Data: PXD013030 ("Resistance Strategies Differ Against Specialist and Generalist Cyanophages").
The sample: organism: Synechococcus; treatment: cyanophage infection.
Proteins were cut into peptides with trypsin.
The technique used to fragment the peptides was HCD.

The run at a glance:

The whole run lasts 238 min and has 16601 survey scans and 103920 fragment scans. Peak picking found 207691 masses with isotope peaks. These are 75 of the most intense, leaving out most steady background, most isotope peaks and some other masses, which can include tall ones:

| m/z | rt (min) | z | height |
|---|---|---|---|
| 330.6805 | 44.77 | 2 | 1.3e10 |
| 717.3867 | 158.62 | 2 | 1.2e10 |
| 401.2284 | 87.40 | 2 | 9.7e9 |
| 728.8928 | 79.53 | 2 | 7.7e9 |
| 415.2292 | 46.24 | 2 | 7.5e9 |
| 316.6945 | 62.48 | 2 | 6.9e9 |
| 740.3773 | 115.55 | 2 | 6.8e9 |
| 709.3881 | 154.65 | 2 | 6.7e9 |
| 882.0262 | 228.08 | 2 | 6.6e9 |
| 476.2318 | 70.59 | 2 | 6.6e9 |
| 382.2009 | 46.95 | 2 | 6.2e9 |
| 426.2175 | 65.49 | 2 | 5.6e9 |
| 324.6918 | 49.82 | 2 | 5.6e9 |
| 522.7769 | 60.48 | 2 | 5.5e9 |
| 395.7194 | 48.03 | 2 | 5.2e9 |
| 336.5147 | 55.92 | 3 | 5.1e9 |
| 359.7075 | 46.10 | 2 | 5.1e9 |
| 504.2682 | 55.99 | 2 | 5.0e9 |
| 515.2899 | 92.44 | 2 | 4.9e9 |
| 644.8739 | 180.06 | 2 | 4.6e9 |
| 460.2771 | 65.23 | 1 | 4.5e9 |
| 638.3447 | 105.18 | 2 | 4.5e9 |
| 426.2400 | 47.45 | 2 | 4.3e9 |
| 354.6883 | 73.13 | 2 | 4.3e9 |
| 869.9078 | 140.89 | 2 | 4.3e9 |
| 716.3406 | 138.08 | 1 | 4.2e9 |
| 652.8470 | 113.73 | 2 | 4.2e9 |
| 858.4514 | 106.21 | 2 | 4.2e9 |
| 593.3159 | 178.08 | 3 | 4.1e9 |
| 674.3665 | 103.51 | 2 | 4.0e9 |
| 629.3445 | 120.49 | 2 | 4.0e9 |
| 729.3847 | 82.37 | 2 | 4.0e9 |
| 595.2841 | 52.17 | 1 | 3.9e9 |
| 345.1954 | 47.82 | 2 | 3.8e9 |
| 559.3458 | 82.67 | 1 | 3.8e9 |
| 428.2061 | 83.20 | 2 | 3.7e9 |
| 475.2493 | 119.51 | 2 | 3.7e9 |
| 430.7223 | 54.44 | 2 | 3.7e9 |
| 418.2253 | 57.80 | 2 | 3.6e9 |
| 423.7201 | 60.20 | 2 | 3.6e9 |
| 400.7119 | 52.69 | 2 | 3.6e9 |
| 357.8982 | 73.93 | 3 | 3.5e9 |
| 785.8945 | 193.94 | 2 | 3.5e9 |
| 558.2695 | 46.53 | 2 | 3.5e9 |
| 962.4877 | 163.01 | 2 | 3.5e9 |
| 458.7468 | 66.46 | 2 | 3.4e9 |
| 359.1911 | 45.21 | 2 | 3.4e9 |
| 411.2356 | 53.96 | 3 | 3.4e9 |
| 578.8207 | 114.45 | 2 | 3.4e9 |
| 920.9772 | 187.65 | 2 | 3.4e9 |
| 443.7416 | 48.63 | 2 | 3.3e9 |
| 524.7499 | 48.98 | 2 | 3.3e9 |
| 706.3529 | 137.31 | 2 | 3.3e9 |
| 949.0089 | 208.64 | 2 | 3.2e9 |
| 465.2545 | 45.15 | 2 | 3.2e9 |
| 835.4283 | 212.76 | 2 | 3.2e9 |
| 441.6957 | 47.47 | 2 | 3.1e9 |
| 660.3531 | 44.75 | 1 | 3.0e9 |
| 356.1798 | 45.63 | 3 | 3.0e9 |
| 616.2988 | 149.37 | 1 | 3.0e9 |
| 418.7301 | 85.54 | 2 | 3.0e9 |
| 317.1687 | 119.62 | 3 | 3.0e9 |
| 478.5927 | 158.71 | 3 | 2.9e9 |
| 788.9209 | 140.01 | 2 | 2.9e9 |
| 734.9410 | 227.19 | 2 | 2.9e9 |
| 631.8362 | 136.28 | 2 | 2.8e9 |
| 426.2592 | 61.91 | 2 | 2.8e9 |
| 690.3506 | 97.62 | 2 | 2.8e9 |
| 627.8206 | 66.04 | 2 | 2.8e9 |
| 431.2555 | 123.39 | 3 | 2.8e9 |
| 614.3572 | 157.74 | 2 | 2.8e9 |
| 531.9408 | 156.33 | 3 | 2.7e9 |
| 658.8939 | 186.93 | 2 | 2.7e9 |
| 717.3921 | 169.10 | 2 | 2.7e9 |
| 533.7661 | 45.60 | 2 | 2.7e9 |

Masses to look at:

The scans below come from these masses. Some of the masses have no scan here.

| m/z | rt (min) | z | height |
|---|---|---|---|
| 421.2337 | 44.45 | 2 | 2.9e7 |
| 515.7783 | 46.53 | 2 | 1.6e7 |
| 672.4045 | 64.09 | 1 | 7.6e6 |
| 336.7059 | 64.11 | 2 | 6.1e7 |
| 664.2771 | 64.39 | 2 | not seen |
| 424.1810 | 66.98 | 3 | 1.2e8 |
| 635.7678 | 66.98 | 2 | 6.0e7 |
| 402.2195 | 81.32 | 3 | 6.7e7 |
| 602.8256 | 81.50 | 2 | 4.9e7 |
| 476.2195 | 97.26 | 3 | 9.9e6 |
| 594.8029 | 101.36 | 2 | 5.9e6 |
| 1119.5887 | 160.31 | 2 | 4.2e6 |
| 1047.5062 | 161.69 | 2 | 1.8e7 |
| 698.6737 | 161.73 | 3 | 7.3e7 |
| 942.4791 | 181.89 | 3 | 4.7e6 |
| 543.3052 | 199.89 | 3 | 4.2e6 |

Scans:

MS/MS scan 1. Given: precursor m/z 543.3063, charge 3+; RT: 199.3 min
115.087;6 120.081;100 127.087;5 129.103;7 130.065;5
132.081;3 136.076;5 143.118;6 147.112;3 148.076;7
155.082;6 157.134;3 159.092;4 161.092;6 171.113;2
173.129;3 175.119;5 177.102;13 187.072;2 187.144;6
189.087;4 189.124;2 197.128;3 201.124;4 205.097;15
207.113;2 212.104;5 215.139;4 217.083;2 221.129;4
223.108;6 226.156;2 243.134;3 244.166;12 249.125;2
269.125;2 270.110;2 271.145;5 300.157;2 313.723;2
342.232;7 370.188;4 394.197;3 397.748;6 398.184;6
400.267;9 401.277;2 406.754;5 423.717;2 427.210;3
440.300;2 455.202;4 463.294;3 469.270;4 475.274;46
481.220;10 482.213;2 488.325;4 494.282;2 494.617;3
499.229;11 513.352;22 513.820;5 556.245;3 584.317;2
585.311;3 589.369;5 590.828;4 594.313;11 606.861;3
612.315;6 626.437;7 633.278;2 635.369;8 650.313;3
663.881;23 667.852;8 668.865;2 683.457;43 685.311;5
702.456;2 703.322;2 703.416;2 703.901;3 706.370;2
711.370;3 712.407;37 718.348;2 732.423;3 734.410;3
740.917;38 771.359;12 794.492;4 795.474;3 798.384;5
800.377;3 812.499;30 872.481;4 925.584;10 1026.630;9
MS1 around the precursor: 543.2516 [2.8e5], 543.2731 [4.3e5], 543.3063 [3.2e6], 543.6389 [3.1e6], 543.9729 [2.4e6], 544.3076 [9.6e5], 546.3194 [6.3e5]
Fragment annotation: 147.112 is y1 | 244.166 is y2 | 400.267 is y3 | 513.352 is y4 | 626.437 is y5 | 313.723 is y5++ | 683.457 is y6 | 342.232 is y6++ | 812.499 is y7 | 406.754 is y7++ | 925.584 is y8 | 463.294 is y8++ | 1026.630 is y9 | 513.820 is y9++ | 606.861 is y10++ | 635.369 is y11++ | 663.881 is y12++ | 712.407 is y13++ | 475.274 is y13+++ | 740.917 is y14++ | 494.282 is y14+++ | 205.097 is b2 | 703.322 is b7 | 129.103 is y1-H2O | 226.156 is y2-H2O | 794.492 is y7-H2O | 795.474 is y7-NH3 | 397.748 is y7-H2O++ | 703.901 is y13-NH3++ | 398.184 is b5-H2O | 685.311 is b7-H2O | 177.102 is a2 | 127.087 is internal GP-CO | 143.118 is internal GL-CO | 155.082 is internal GP | 171.113 is internal GL | 187.072 is internal EG | 187.144 is internal TL-CO | 197.128 is internal TL-H2O | 212.104 is internal GPG | 215.139 is internal TL | 243.134 is internal LE | 269.125 is internal GPGG | 300.157 is internal LEG | 440.300 is internal GLLR | 499.229 is internal PGGWT | 612.315 is internal PGGWTL | 120.081 is imm F | 159.092 is imm W | 494.617 is y14+++ iso1
Leading candidate: FGPGGWTLEGLLRPK
Chance of being right: 0.99

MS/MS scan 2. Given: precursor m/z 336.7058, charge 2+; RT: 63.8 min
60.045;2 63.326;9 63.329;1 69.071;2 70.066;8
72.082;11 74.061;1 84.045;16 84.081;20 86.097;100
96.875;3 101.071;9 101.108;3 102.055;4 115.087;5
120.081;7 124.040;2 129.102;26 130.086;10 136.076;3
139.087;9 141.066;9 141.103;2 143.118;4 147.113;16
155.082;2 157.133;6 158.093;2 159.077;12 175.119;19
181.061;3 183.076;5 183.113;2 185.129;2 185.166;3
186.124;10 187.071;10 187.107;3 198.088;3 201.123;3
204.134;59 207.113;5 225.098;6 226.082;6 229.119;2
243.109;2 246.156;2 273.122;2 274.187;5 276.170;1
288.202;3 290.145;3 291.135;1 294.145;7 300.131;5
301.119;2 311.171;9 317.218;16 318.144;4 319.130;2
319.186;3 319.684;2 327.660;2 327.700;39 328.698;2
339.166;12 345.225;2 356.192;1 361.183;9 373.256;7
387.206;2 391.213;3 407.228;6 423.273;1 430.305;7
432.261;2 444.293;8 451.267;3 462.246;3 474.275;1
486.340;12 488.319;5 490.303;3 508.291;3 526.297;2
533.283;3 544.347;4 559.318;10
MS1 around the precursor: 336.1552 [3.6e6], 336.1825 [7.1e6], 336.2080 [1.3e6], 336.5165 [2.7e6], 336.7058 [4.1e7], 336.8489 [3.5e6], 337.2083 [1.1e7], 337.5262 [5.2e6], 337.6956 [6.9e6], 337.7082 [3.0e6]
Fragment annotation: 147.113 is y1 | 204.134 is y2 | 317.218 is y3 | 430.305 is y4 | 544.347 is y6 | 243.109 is b3 | 356.192 is b4 | 526.297 is b6 | 129.102 is y1-H2O | 130.086 is y1-NH3 | 186.124 is y2-H2O | 187.107 is y2-NH3 | 225.098 is b3-H2O | 226.082 is b3-NH3 | 339.166 is b4-NH3 | 451.267 is b5-H2O | 508.291 is b6-H2O | 101.071 is a1 | 158.093 is a2 | 327.700 is p-H2O++ | 84.045 is imm Q-NH3 | 84.081 is imm K-NH3 | 86.097 is imm L/I | 101.108 is imm K
Leading candidate: QGGILGK
Chance of being right: 0.95

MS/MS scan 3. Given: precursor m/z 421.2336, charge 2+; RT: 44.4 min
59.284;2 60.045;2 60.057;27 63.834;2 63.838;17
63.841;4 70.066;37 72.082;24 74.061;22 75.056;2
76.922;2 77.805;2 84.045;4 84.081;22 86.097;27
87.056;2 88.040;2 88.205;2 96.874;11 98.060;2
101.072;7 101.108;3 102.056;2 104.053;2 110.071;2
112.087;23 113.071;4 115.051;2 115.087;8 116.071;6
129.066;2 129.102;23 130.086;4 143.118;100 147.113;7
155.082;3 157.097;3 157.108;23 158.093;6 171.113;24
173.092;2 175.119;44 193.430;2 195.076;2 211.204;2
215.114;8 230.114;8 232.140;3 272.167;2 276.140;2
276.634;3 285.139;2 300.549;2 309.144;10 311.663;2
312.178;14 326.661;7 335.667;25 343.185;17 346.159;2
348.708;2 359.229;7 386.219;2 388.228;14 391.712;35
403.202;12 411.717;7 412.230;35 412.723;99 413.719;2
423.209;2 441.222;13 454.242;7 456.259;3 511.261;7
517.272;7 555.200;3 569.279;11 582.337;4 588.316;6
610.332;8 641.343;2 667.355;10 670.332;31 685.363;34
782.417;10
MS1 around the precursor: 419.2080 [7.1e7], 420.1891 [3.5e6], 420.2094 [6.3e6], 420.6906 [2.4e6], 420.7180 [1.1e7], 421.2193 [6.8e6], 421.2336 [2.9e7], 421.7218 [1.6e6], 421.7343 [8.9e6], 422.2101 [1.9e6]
Fragment annotation: 175.119 is y1 | 232.140 is y2 | 388.228 is y4 | 517.272 is y5 | 588.316 is y6 | 685.363 is y7 | 343.185 is y7++ | 454.242 is b4 | 511.261 is b5 | 610.332 is b6 | 667.355 is b7 | 157.108 is y1-H2O | 158.093 is y1-NH3 | 215.114 is y2-NH3 | 582.337 is a6 | 412.230 is p-H2O++ | 412.723 is p-NH3++ | 70.066 is imm P | 72.082 is imm V | 84.045 is imm E-H2O | 102.056 is imm E | 112.087 is imm R-NH3
Leading candidate: RPAEGVGR
Chance of being right: 0.90

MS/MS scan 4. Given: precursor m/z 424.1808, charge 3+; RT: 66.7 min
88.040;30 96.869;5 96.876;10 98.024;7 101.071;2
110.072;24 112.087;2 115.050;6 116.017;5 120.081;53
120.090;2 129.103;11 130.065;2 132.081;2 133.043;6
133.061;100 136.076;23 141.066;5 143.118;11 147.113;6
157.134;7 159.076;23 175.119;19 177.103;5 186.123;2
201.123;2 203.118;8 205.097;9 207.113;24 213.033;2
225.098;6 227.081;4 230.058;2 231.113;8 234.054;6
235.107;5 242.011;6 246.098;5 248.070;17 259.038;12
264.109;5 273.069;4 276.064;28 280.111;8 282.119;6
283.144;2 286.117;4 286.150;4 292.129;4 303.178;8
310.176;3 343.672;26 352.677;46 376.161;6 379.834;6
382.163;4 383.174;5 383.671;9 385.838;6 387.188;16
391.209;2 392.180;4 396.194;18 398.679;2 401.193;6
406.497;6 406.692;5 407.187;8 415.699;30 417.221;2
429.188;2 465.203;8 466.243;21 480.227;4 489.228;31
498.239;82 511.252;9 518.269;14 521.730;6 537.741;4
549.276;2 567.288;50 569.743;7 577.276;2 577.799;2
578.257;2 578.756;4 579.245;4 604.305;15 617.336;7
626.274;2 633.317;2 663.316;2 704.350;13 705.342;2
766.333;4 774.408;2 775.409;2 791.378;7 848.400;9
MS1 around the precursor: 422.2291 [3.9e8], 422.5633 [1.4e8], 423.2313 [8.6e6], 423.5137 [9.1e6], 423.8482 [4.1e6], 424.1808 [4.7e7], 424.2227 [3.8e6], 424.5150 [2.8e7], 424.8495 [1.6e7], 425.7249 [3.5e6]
Fragment annotation: 175.119 is y1 | 303.178 is y2 | 466.243 is y3 | 567.288 is y4 | 704.350 is y5 | 352.677 is y5++ | 791.378 is y6 | 396.194 is y6++ | 848.400 is y7 | 498.239 is y8++ | 578.257 is y9++ | 385.838 is y9+++ | 276.064 is b2 | 286.150 is y2-NH3 | 549.276 is y4-H2O | 343.672 is y5-H2O++ | 387.188 is y6-H2O++ | 415.699 is y7-H2O++ | 489.228 is y8-H2O++ | 569.743 is y9-NH3++ | 88.040 is a1 | 248.070 is a2 | 177.103 is internal FG-CO | 205.097 is internal FG | 225.098 is internal SH | 264.109 is internal GSH-H2O | 282.119 is internal GSH | 292.129 is internal YQ | 429.188 is internal FGSH | 101.071 is imm Q | 110.072 is imm H | 112.087 is imm R-NH3 | 120.081 is imm F | 133.043 is imm C(cam) | 136.076 is imm Y
Leading candidate: DC[Carbamidomethyl]FGSHTYQR
Chance of being right: 0.99

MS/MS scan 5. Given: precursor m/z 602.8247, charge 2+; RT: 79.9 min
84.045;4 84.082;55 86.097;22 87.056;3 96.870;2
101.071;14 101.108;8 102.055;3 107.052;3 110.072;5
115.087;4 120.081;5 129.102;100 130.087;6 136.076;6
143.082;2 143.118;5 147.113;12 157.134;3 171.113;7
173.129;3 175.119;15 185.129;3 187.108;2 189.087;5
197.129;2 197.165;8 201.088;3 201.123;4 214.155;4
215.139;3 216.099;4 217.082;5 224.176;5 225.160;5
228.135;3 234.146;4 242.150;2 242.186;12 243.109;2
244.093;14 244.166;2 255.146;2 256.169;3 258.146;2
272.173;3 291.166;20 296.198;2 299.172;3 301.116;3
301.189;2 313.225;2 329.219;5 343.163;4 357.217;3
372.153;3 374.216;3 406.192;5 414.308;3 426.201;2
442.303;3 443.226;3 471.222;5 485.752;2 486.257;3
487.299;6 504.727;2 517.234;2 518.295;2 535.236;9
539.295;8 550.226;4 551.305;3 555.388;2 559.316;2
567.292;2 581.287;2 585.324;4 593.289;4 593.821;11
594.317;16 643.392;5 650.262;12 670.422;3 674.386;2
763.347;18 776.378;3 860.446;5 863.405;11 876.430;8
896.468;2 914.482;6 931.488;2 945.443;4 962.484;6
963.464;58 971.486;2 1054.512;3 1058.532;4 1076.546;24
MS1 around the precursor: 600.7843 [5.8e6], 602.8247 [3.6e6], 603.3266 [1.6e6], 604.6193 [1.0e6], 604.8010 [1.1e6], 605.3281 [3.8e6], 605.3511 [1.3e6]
Fragment annotation: 147.113 is y1 | 234.146 is y2 | 291.166 is y3 | 406.192 is y4 | 535.236 is y5 | 650.262 is y6 | 763.347 is y7 | 876.430 is y8 | 963.464 is y9 | 1076.546 is y10 | 242.186 is b2 | 329.219 is b3 | 442.303 is b4 | 555.388 is b5 | 914.482 is b8 | 486.257 is b9++ | 1058.532 is b10 | 129.102 is y1-H2O | 130.087 is y1-NH3 | 945.443 is y9-H2O | 224.176 is b2-H2O | 225.160 is b2-NH3 | 896.468 is b8-H2O | 101.108 is a1 | 414.308 is a4 | 593.821 is p-H2O++ | 594.317 is p-NH3++ | 173.129 is internal LS-CO | 201.123 is internal LS | 84.045 is imm E-H2O | 84.082 is imm K-NH3 | 86.097 is imm L/I | 102.055 is imm E
Leading candidate: KLSIIDEDGSK
Chance of being right: 0.99

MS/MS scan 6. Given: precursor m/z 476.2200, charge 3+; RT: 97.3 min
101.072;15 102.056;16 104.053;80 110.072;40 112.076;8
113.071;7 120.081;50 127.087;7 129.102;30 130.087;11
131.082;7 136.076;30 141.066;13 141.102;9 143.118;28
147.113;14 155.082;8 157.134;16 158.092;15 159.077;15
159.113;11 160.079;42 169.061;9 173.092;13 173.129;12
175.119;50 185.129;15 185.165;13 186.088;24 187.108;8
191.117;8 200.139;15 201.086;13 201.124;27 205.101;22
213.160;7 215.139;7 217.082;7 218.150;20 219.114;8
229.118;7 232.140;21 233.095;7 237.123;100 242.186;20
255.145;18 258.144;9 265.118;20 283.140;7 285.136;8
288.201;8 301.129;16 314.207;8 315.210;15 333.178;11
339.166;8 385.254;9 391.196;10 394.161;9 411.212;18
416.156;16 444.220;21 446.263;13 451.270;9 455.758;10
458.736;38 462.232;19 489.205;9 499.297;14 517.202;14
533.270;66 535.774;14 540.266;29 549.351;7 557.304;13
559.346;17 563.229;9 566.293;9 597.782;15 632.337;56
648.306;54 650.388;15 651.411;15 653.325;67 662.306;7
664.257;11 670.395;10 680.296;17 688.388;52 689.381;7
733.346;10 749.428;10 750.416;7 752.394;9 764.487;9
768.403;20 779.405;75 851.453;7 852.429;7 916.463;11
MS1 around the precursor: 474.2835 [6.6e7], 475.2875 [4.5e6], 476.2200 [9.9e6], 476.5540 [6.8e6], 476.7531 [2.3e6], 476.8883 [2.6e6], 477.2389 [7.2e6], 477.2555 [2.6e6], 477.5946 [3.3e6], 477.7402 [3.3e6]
Fragment annotation: 175.119 is y1 | 391.196 is y3 | 462.232 is y4 | 533.270 is y5 | 632.337 is y6 | 779.405 is y7 | 916.463 is y8 | 458.736 is y8++ | 540.266 is y9++ | 597.782 is y10++ | 648.306 is y11++ | 233.095 is b2 | 158.092 is y1-NH3 | 444.220 is y4-H2O | 205.101 is a2 | 416.156 is internal DYH | 517.202 is internal TDYH | 563.229 is internal DYHF | 102.056 is imm E | 104.053 is imm M | 110.072 is imm H | 120.081 is imm F | 136.076 is imm Y
Leading candidate: MTDYHFVAASER
Chance of being right: 0.99

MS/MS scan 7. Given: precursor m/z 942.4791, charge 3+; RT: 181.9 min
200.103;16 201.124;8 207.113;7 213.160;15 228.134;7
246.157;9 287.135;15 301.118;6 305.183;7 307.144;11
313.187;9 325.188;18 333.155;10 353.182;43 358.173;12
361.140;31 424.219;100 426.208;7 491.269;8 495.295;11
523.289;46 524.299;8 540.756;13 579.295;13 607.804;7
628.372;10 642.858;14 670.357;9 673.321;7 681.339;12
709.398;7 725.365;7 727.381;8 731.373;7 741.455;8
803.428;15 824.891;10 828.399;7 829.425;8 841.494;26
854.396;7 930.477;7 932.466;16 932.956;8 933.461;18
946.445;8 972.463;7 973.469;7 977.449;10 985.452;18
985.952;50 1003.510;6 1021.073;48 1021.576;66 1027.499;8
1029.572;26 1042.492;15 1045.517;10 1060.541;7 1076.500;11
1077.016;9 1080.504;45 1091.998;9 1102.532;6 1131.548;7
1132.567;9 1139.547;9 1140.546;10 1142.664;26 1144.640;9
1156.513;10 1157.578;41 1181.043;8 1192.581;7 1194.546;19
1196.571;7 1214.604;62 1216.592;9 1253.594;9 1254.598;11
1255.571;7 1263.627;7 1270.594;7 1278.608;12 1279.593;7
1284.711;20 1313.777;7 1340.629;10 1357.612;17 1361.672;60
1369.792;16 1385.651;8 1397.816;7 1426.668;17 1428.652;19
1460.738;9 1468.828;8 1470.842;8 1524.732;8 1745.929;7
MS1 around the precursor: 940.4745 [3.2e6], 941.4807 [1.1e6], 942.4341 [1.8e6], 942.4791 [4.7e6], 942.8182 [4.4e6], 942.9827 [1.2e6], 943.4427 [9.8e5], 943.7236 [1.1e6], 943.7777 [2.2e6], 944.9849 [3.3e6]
Fragment annotation: 307.144 is y2 | 491.269 is y4 | 725.365 is y6 | 1080.504 is y9 | 540.756 is y9++ | 1194.546 is y10 | 1357.612 is y11 | 1428.652 is y12 | 828.399 is y15++ | 1284.711 is b14 | 642.858 is b14++ | 1468.828 is b16 | 1745.929 is b18 | 1132.567 is b22++
Leading candidate: IIRPAFTLGGSGGGIAYNPEEYAAIC[Carbamidomethyl]K
Chance of being right: 0.90

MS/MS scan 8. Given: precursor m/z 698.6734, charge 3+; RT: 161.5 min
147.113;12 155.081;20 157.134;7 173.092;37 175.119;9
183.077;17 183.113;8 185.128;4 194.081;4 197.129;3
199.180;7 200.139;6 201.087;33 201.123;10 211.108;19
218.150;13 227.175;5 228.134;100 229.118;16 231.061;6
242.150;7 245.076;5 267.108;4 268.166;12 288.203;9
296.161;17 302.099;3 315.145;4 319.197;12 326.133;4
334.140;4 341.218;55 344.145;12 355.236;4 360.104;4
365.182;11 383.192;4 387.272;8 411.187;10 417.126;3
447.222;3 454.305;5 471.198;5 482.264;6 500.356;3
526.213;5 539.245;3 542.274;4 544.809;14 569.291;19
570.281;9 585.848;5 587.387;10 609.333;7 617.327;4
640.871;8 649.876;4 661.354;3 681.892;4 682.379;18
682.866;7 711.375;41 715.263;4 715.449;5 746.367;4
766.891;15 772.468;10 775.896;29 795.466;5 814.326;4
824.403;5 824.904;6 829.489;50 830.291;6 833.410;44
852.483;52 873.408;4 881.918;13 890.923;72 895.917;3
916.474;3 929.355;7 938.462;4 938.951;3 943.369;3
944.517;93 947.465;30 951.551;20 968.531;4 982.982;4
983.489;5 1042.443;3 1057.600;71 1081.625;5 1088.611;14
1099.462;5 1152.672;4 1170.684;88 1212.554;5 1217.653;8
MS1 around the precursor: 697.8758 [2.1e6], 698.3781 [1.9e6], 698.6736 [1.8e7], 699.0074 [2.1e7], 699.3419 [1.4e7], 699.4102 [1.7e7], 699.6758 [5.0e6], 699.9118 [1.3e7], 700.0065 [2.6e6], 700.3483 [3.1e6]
Fragment annotation: 147.113 is y1 | 218.150 is y2 | 319.197 is y3 | 482.264 is y4 | 569.291 is y5 | 682.379 is y6 | 795.466 is y7 | 852.483 is y8 | 951.551 is y9 | 1088.611 is y10 | 544.809 is y10++ | 1217.653 is y11 | 609.333 is y11++ | 682.866 is y12++ | 711.375 is y13++ | 775.896 is y14++ | 833.410 is y15++ | 890.923 is y16++ | 947.465 is y17++ | 982.982 is y18++ | 201.087 is b2 | 200.139 is y2-H2O | 201.123 is y2-NH3 | 766.891 is y14-H2O++ | 824.403 is y15-H2O++ | 824.904 is y15-NH3++ | 881.918 is y16-H2O++ | 938.462 is y17-H2O++ | 183.077 is b2-H2O | 296.161 is b3-H2O | 411.187 is b4-H2O | 526.213 is b5-H2O | 173.092 is a2 | 157.134 is internal AL-CO | 185.128 is internal AL | 199.180 is internal II-CO | 227.175 is internal II | 229.118 is internal LD | 231.061 is internal DD | 245.076 is internal DE | 267.108 is internal EH | 302.099 is internal DEG | 334.140 is internal EGF | 344.145 is internal LDD | 360.104 is internal DDE | 417.126 is internal DDEG | 471.198 is internal GFEH | 983.489 is y18++ iso1
Leading candidate: EALDDEGFEHVGIISYTAK
Chance of being right: 0.99
Probably mixed in: VQLLDGGQSLVLR, charge 2, m/z 699.41; its peaks: 175.119 is y1 | 228.134 is b2 | 288.203 is y2 | 341.218 is b3 | 387.272 is y3 | 454.305 is b4 | 500.356 is y4 | 587.387 is y5 | 715.449 is y6 | 772.468 is y7 | 829.489 is y8 | 944.517 is y9 | 1057.600 is y10 | 1170.684 is y11

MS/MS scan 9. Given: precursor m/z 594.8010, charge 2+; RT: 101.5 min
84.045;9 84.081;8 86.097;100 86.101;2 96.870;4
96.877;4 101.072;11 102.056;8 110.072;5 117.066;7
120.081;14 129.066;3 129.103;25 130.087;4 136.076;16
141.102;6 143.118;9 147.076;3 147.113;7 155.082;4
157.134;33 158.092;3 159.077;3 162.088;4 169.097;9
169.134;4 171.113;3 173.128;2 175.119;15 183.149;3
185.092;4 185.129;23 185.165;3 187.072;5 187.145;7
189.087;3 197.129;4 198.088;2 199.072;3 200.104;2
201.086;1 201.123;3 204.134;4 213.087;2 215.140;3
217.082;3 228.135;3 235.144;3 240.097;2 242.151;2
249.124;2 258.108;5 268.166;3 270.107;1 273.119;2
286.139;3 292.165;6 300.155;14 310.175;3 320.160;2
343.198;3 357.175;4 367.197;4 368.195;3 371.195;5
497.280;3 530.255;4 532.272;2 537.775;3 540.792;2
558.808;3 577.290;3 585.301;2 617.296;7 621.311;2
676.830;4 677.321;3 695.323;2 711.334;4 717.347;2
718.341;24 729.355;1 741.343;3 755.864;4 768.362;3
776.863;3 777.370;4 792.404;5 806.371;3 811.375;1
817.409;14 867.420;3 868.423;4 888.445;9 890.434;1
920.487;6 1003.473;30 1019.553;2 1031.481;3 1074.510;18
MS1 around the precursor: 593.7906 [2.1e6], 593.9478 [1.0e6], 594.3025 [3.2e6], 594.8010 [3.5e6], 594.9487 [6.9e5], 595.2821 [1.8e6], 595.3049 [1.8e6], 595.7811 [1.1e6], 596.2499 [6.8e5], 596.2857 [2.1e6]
Fragment annotation: 147.113 is y1 | 310.175 is y2 | 367.197 is y3 | 617.296 is y5 | 718.341 is y6 | 817.409 is y7 | 888.445 is y8 | 1003.473 is y9 | 1074.510 is y10 | 185.129 is b2 | 300.155 is b3 | 371.195 is b4 | 129.103 is y1-H2O | 130.087 is y1-NH3 | 292.165 is y2-H2O | 157.134 is a2 | 343.198 is a4 | 585.301 is p-H2O++ | 143.118 is internal AV-CO | 159.077 is internal AD-CO | 171.113 is internal AV | 173.128 is internal VT-CO | 187.072 is internal AD | 189.087 is internal TS | 201.123 is internal VT | 258.108 is internal ADA | 286.139 is internal DAV | 357.175 is internal ADAV | 84.081 is imm K-NH3 | 86.097 is imm L/I | 136.076 is imm Y
Leading candidate: IADAVTSYGYK picked at isotope +1
Chance of being right: 0.99

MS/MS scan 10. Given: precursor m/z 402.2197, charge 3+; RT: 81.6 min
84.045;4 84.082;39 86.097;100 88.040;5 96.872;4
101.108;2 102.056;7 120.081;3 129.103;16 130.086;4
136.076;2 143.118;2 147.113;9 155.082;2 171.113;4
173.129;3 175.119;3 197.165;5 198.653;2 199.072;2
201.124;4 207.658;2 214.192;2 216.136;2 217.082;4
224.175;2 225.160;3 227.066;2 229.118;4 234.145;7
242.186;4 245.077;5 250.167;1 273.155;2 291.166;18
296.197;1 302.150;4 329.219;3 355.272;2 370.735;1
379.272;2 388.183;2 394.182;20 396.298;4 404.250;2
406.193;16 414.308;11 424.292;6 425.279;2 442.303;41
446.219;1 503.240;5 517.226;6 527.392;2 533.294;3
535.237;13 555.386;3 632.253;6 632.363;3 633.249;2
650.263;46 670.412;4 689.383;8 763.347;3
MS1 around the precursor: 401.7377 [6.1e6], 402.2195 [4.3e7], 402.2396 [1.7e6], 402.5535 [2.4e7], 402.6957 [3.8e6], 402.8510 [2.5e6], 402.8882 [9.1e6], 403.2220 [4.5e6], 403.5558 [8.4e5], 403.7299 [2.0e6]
The same neutral mass as scan 5, at another charge, but 2 min later. The peaks in common include scan 5's b5, y1, y2, y3, y4, y5, y6 and y7.
Fragment annotation: 147.113 is y1 | 234.145 is y2 | 291.166 is y3 | 406.193 is y4 | 535.237 is y5 | 650.263 is y6 | 763.347 is y7 | 242.186 is b2 | 329.219 is b3 | 442.303 is b4 | 555.386 is b5 | 670.412 is b6 | 129.103 is y1-H2O | 130.086 is y1-NH3 | 216.136 is y2-H2O | 273.155 is y3-H2O | 388.183 is y4-H2O | 517.226 is y5-H2O | 632.253 is y6-H2O | 224.175 is b2-H2O | 225.160 is b2-NH3 | 424.292 is b4-H2O | 425.279 is b4-NH3 | 101.108 is a1 | 214.192 is a2 | 414.308 is a4 | 527.392 is a5 | 173.129 is internal LS-CO | 201.124 is internal LS | 217.082 is internal DE-CO | 227.066 is internal DE-H2O | 229.118 is internal ID | 245.077 is internal DE | 84.045 is imm E-H2O | 84.082 is imm K-NH3 | 86.097 is imm L/I | 88.040 is imm D | 102.056 is imm E
Leading candidate: KLSIIDEDGSK
Chance of being right: 0.99
Probably mixed in: LGVEGISK, charge 2, m/z 401.74; its peaks: 171.113 is b2 | 404.250 is y4 | 533.294 is y5 | 632.363 is y6 | 689.383 is y7

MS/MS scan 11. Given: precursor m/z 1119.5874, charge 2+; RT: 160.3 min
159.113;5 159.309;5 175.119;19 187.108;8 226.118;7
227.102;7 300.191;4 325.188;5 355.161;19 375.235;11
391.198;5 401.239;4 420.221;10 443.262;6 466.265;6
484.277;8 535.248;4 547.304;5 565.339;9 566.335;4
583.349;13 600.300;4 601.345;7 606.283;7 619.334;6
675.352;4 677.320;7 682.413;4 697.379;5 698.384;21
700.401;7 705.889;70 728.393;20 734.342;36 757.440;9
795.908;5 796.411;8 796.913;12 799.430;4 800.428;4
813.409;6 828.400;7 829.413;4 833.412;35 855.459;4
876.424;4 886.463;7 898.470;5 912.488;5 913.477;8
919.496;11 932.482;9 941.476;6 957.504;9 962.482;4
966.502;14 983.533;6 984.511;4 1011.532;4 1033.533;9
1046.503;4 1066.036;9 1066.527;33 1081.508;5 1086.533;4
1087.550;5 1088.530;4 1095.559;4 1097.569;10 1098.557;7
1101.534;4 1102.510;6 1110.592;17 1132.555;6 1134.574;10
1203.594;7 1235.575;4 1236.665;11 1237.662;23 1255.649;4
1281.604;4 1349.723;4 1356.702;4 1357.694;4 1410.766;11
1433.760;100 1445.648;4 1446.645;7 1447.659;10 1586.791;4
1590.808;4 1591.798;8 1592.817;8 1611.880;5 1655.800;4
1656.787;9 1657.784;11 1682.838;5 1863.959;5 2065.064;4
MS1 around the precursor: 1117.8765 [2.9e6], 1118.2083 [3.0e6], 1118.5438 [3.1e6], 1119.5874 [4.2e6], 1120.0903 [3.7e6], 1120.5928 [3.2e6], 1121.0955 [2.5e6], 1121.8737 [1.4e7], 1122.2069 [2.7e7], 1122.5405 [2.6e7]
Fragment annotation: 175.119 is y1 | 375.235 is y3 | 757.440 is y6 | 886.463 is y7 | 983.533 is y8 | 1410.766 is y12 | 705.889 is y12++ | 855.459 is y15++ | 919.496 is y16++ | 1033.533 is y18++ | 600.300 is b6 | 828.400 is b8 | 1255.649 is b12 | 1863.959 is b17 | 932.482 is b17++ | 966.502 is y8-NH3 | 697.379 is y12-NH3++ | 1237.662 is b12-H2O | 1110.592 is p-H2O++ | 300.191 is internal SLV
Leading candidate: ATVEQALDQSLVPERPESLR
Chance of being right: 0.99

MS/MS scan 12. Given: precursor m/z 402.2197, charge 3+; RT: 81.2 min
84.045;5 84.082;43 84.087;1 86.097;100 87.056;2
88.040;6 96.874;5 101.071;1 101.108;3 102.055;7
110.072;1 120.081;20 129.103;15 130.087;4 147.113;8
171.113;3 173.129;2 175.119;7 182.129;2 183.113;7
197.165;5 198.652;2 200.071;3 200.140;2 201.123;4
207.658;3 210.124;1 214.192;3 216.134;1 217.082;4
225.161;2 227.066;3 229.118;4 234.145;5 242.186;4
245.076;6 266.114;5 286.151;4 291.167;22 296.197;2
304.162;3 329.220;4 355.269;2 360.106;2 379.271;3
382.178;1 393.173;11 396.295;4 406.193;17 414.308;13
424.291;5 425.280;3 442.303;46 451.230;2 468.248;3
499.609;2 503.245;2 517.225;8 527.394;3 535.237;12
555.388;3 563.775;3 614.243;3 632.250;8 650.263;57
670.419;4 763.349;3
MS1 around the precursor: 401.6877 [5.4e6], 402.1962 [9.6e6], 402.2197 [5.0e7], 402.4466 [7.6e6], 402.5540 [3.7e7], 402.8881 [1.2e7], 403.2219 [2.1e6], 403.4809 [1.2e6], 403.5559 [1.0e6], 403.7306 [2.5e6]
The same precursor as scan 10 and at about the same time. The peaks in common include scan 10's b6, y1, y2, y3, y4, y5, y6 and y7.
Fragment annotation: 147.113 is y1 | 234.145 is y2 | 291.167 is y3 | 406.193 is y4 | 535.237 is y5 | 650.263 is y6 | 763.349 is y7 | 382.178 is y7++ | 242.186 is b2 | 329.220 is b3 | 442.303 is b4 | 555.388 is b5 | 670.419 is b6 | 129.103 is y1-H2O | 130.087 is y1-NH3 | 216.134 is y2-H2O | 517.225 is y5-H2O | 632.250 is y6-H2O | 225.161 is b2-NH3 | 424.291 is b4-H2O | 425.280 is b4-NH3 | 101.108 is a1 | 214.192 is a2 | 414.308 is a4 | 527.394 is a5 | 173.129 is internal LS-CO | 183.113 is internal LS-H2O | 201.123 is internal LS | 217.082 is internal DE-CO | 227.066 is internal DE-H2O | 229.118 is internal ID | 245.076 is internal DE | 360.106 is internal DED | 84.045 is imm E-H2O | 84.082 is imm K-NH3 | 86.097 is imm L/I | 88.040 is imm D | 102.055 is imm E
Leading candidate: KLSIIDEDGSK
Chance of being right: 0.99

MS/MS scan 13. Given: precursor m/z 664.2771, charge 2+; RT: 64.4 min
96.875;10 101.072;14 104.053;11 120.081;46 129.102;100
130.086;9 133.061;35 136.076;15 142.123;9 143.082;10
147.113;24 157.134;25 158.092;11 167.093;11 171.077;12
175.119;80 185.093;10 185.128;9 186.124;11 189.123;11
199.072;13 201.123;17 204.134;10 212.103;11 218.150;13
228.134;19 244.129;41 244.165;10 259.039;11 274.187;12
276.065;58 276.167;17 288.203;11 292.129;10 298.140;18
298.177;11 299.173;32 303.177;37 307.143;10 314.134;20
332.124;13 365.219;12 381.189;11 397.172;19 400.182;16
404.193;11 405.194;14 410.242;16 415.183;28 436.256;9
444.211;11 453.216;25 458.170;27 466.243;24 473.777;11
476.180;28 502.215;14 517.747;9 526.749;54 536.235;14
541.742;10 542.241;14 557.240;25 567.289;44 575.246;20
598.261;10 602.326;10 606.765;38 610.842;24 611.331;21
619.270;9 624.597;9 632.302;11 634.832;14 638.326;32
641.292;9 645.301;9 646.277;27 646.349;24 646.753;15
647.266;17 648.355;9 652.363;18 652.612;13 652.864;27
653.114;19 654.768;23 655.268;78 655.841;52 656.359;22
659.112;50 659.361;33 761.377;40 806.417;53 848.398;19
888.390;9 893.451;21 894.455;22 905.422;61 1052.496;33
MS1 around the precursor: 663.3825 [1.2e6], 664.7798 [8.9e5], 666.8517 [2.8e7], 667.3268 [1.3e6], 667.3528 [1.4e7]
Relative to scan 4, the neutral mass is about 57.02 Da heavier. Recurring here: scan 4's b2, y1, y2, y3 and y4. Shifted by that mass, divided by the ion's charge: scan 4's y5 to 761.377, y5++ to 381.189, y6 to 848.398, y7 to 905.422, y8++ to 526.749.
Fragment annotation: 175.119 is y1 | 303.177 is y2 | 466.243 is y3 | 567.289 is y4 | 761.377 is y5 | 381.189 is y5++ | 848.398 is y6 | 905.422 is y7 | 453.216 is y7++ | 1052.496 is y8 | 526.749 is y8++ | 606.765 is y9++ | 276.065 is b2 | 158.092 is y1-NH3 | 888.390 is y7-NH3 | 444.211 is y7-H2O++ | 517.747 is y8-H2O++ | 655.268 is p-H2O++ | 292.129 is internal FGS | 101.072 is imm Q | 120.081 is imm F | 136.076 is imm Y
Leading candidate: DC[Carbamidomethyl]FGSH[Carbamidomethyl]TYQR
Chance of being right: 0.90

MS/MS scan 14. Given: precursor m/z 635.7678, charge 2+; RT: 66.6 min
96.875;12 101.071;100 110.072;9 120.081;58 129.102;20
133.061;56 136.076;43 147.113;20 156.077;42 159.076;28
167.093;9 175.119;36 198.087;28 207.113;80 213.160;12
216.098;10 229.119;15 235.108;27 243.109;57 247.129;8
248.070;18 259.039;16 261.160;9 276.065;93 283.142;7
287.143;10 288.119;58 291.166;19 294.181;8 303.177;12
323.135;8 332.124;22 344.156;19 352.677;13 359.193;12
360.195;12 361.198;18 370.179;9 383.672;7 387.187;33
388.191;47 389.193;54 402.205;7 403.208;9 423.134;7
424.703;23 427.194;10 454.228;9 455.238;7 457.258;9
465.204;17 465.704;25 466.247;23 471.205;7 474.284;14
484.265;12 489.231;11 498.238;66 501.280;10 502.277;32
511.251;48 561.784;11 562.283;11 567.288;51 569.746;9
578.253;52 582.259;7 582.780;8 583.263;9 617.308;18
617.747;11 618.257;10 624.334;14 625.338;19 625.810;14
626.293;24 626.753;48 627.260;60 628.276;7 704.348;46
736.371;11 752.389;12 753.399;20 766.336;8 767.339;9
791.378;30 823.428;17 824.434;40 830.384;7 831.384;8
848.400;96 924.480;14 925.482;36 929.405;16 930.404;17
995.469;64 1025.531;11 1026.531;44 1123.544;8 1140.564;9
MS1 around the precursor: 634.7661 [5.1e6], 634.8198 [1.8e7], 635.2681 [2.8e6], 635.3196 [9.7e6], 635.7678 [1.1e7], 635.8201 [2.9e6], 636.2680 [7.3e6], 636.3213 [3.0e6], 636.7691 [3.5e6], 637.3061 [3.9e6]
Same neutral mass as scan 4, at another charge and at about the same time. The peaks in common include that scan's y2, y4, y5, y5++, y6, y7, y8++ and y9++.
Fragment annotation: 175.119 is y1 | 303.177 is y2 | 567.288 is y4 | 704.348 is y5 | 352.677 is y5++ | 791.378 is y6 | 848.400 is y7 | 424.703 is y7++ | 995.469 is y8 | 498.238 is y8++ | 578.253 is y9++ | 276.065 is b2 | 423.134 is b3 | 387.187 is y6-H2O++ | 830.384 is y7-H2O | 489.231 is y8-H2O++ | 569.746 is y9-NH3++ | 248.070 is a2 | 101.071 is imm Q | 110.072 is imm H | 120.081 is imm F | 136.076 is imm Y | 831.384 is y7-H2O iso1
Leading candidate: DC[Carbamidomethyl]FGSHTYQR
Chance of being right: 0.99

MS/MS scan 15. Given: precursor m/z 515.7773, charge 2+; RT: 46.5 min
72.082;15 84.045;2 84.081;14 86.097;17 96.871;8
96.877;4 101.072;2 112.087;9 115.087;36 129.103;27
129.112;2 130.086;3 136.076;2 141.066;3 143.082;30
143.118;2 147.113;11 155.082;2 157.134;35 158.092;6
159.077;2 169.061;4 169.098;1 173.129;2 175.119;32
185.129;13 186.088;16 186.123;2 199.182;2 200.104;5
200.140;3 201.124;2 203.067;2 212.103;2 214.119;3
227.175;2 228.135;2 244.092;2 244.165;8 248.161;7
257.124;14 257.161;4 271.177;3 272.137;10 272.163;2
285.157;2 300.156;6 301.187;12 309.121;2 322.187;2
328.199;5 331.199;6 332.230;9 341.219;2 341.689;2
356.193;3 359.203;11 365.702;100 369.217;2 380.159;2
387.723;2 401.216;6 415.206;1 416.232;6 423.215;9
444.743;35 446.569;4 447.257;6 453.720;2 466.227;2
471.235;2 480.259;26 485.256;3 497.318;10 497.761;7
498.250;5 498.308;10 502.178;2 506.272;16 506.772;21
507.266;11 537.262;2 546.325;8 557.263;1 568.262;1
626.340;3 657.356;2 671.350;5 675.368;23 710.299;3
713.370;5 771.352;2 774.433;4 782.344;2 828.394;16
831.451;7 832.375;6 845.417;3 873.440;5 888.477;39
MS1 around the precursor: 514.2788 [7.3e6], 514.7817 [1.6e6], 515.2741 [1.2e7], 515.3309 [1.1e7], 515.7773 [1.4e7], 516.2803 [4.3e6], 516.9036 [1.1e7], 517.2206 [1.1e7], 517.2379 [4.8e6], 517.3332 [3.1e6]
Fragment annotation: 147.113 is y1 | 332.230 is y3 | 447.257 is y4 | 546.325 is y5 | 675.368 is y6 | 774.433 is y7 | 387.723 is y7++ | 831.451 is y8 | 416.232 is y8++ | 888.477 is y9 | 444.743 is y9++ | 480.259 is y10++ | 143.082 is b2 | 200.104 is b3 | 257.124 is b4 | 356.193 is b5 | 129.103 is y1-H2O | 130.086 is y1-NH3 | 657.356 is y6-H2O | 115.087 is a2 | 328.199 is a5 | 506.772 is p-H2O++ | 507.266 is p-NH3++ | 186.088 is internal AGG | 214.119 is internal GGV | 285.157 is internal AGGV | 72.082 is imm V | 84.045 is imm E-H2O | 84.081 is imm K-NH3
Leading candidate: AAGGVEVDGKK
Chance of being right: 0.90

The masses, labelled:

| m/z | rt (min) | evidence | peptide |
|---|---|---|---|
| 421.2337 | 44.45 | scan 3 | RPAEGVGR |
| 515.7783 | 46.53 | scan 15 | AAGGVEVDGKK |
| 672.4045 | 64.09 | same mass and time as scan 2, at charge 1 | QGGILGK |
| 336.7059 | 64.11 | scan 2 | QGGILGK |
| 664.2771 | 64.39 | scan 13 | DC[Carbamidomethyl]FGSH[Carbamidomethyl]TYQR |
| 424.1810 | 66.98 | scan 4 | DC[Carbamidomethyl]FGSHTYQR |
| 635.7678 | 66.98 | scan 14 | DC[Carbamidomethyl]FGSHTYQR |
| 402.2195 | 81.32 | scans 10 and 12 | KLSIIDEDGSK |
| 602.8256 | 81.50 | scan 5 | KLSIIDEDGSK |
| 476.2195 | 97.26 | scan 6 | MTDYHFVAASER |
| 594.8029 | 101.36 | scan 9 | IADAVTSYGYK picked at isotope +1 |
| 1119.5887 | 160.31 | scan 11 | ATVEQALDQSLVPERPESLR |
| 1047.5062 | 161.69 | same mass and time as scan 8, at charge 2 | EALDDEGFEHVGIISYTAK |
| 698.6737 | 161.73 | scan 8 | EALDDEGFEHVGIISYTAK |
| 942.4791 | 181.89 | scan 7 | IIRPAFTLGGSGGGIAYNPEEYAAIC[Carbamidomethyl]K |
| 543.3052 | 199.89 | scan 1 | FGPGGWTLEGLLRPK |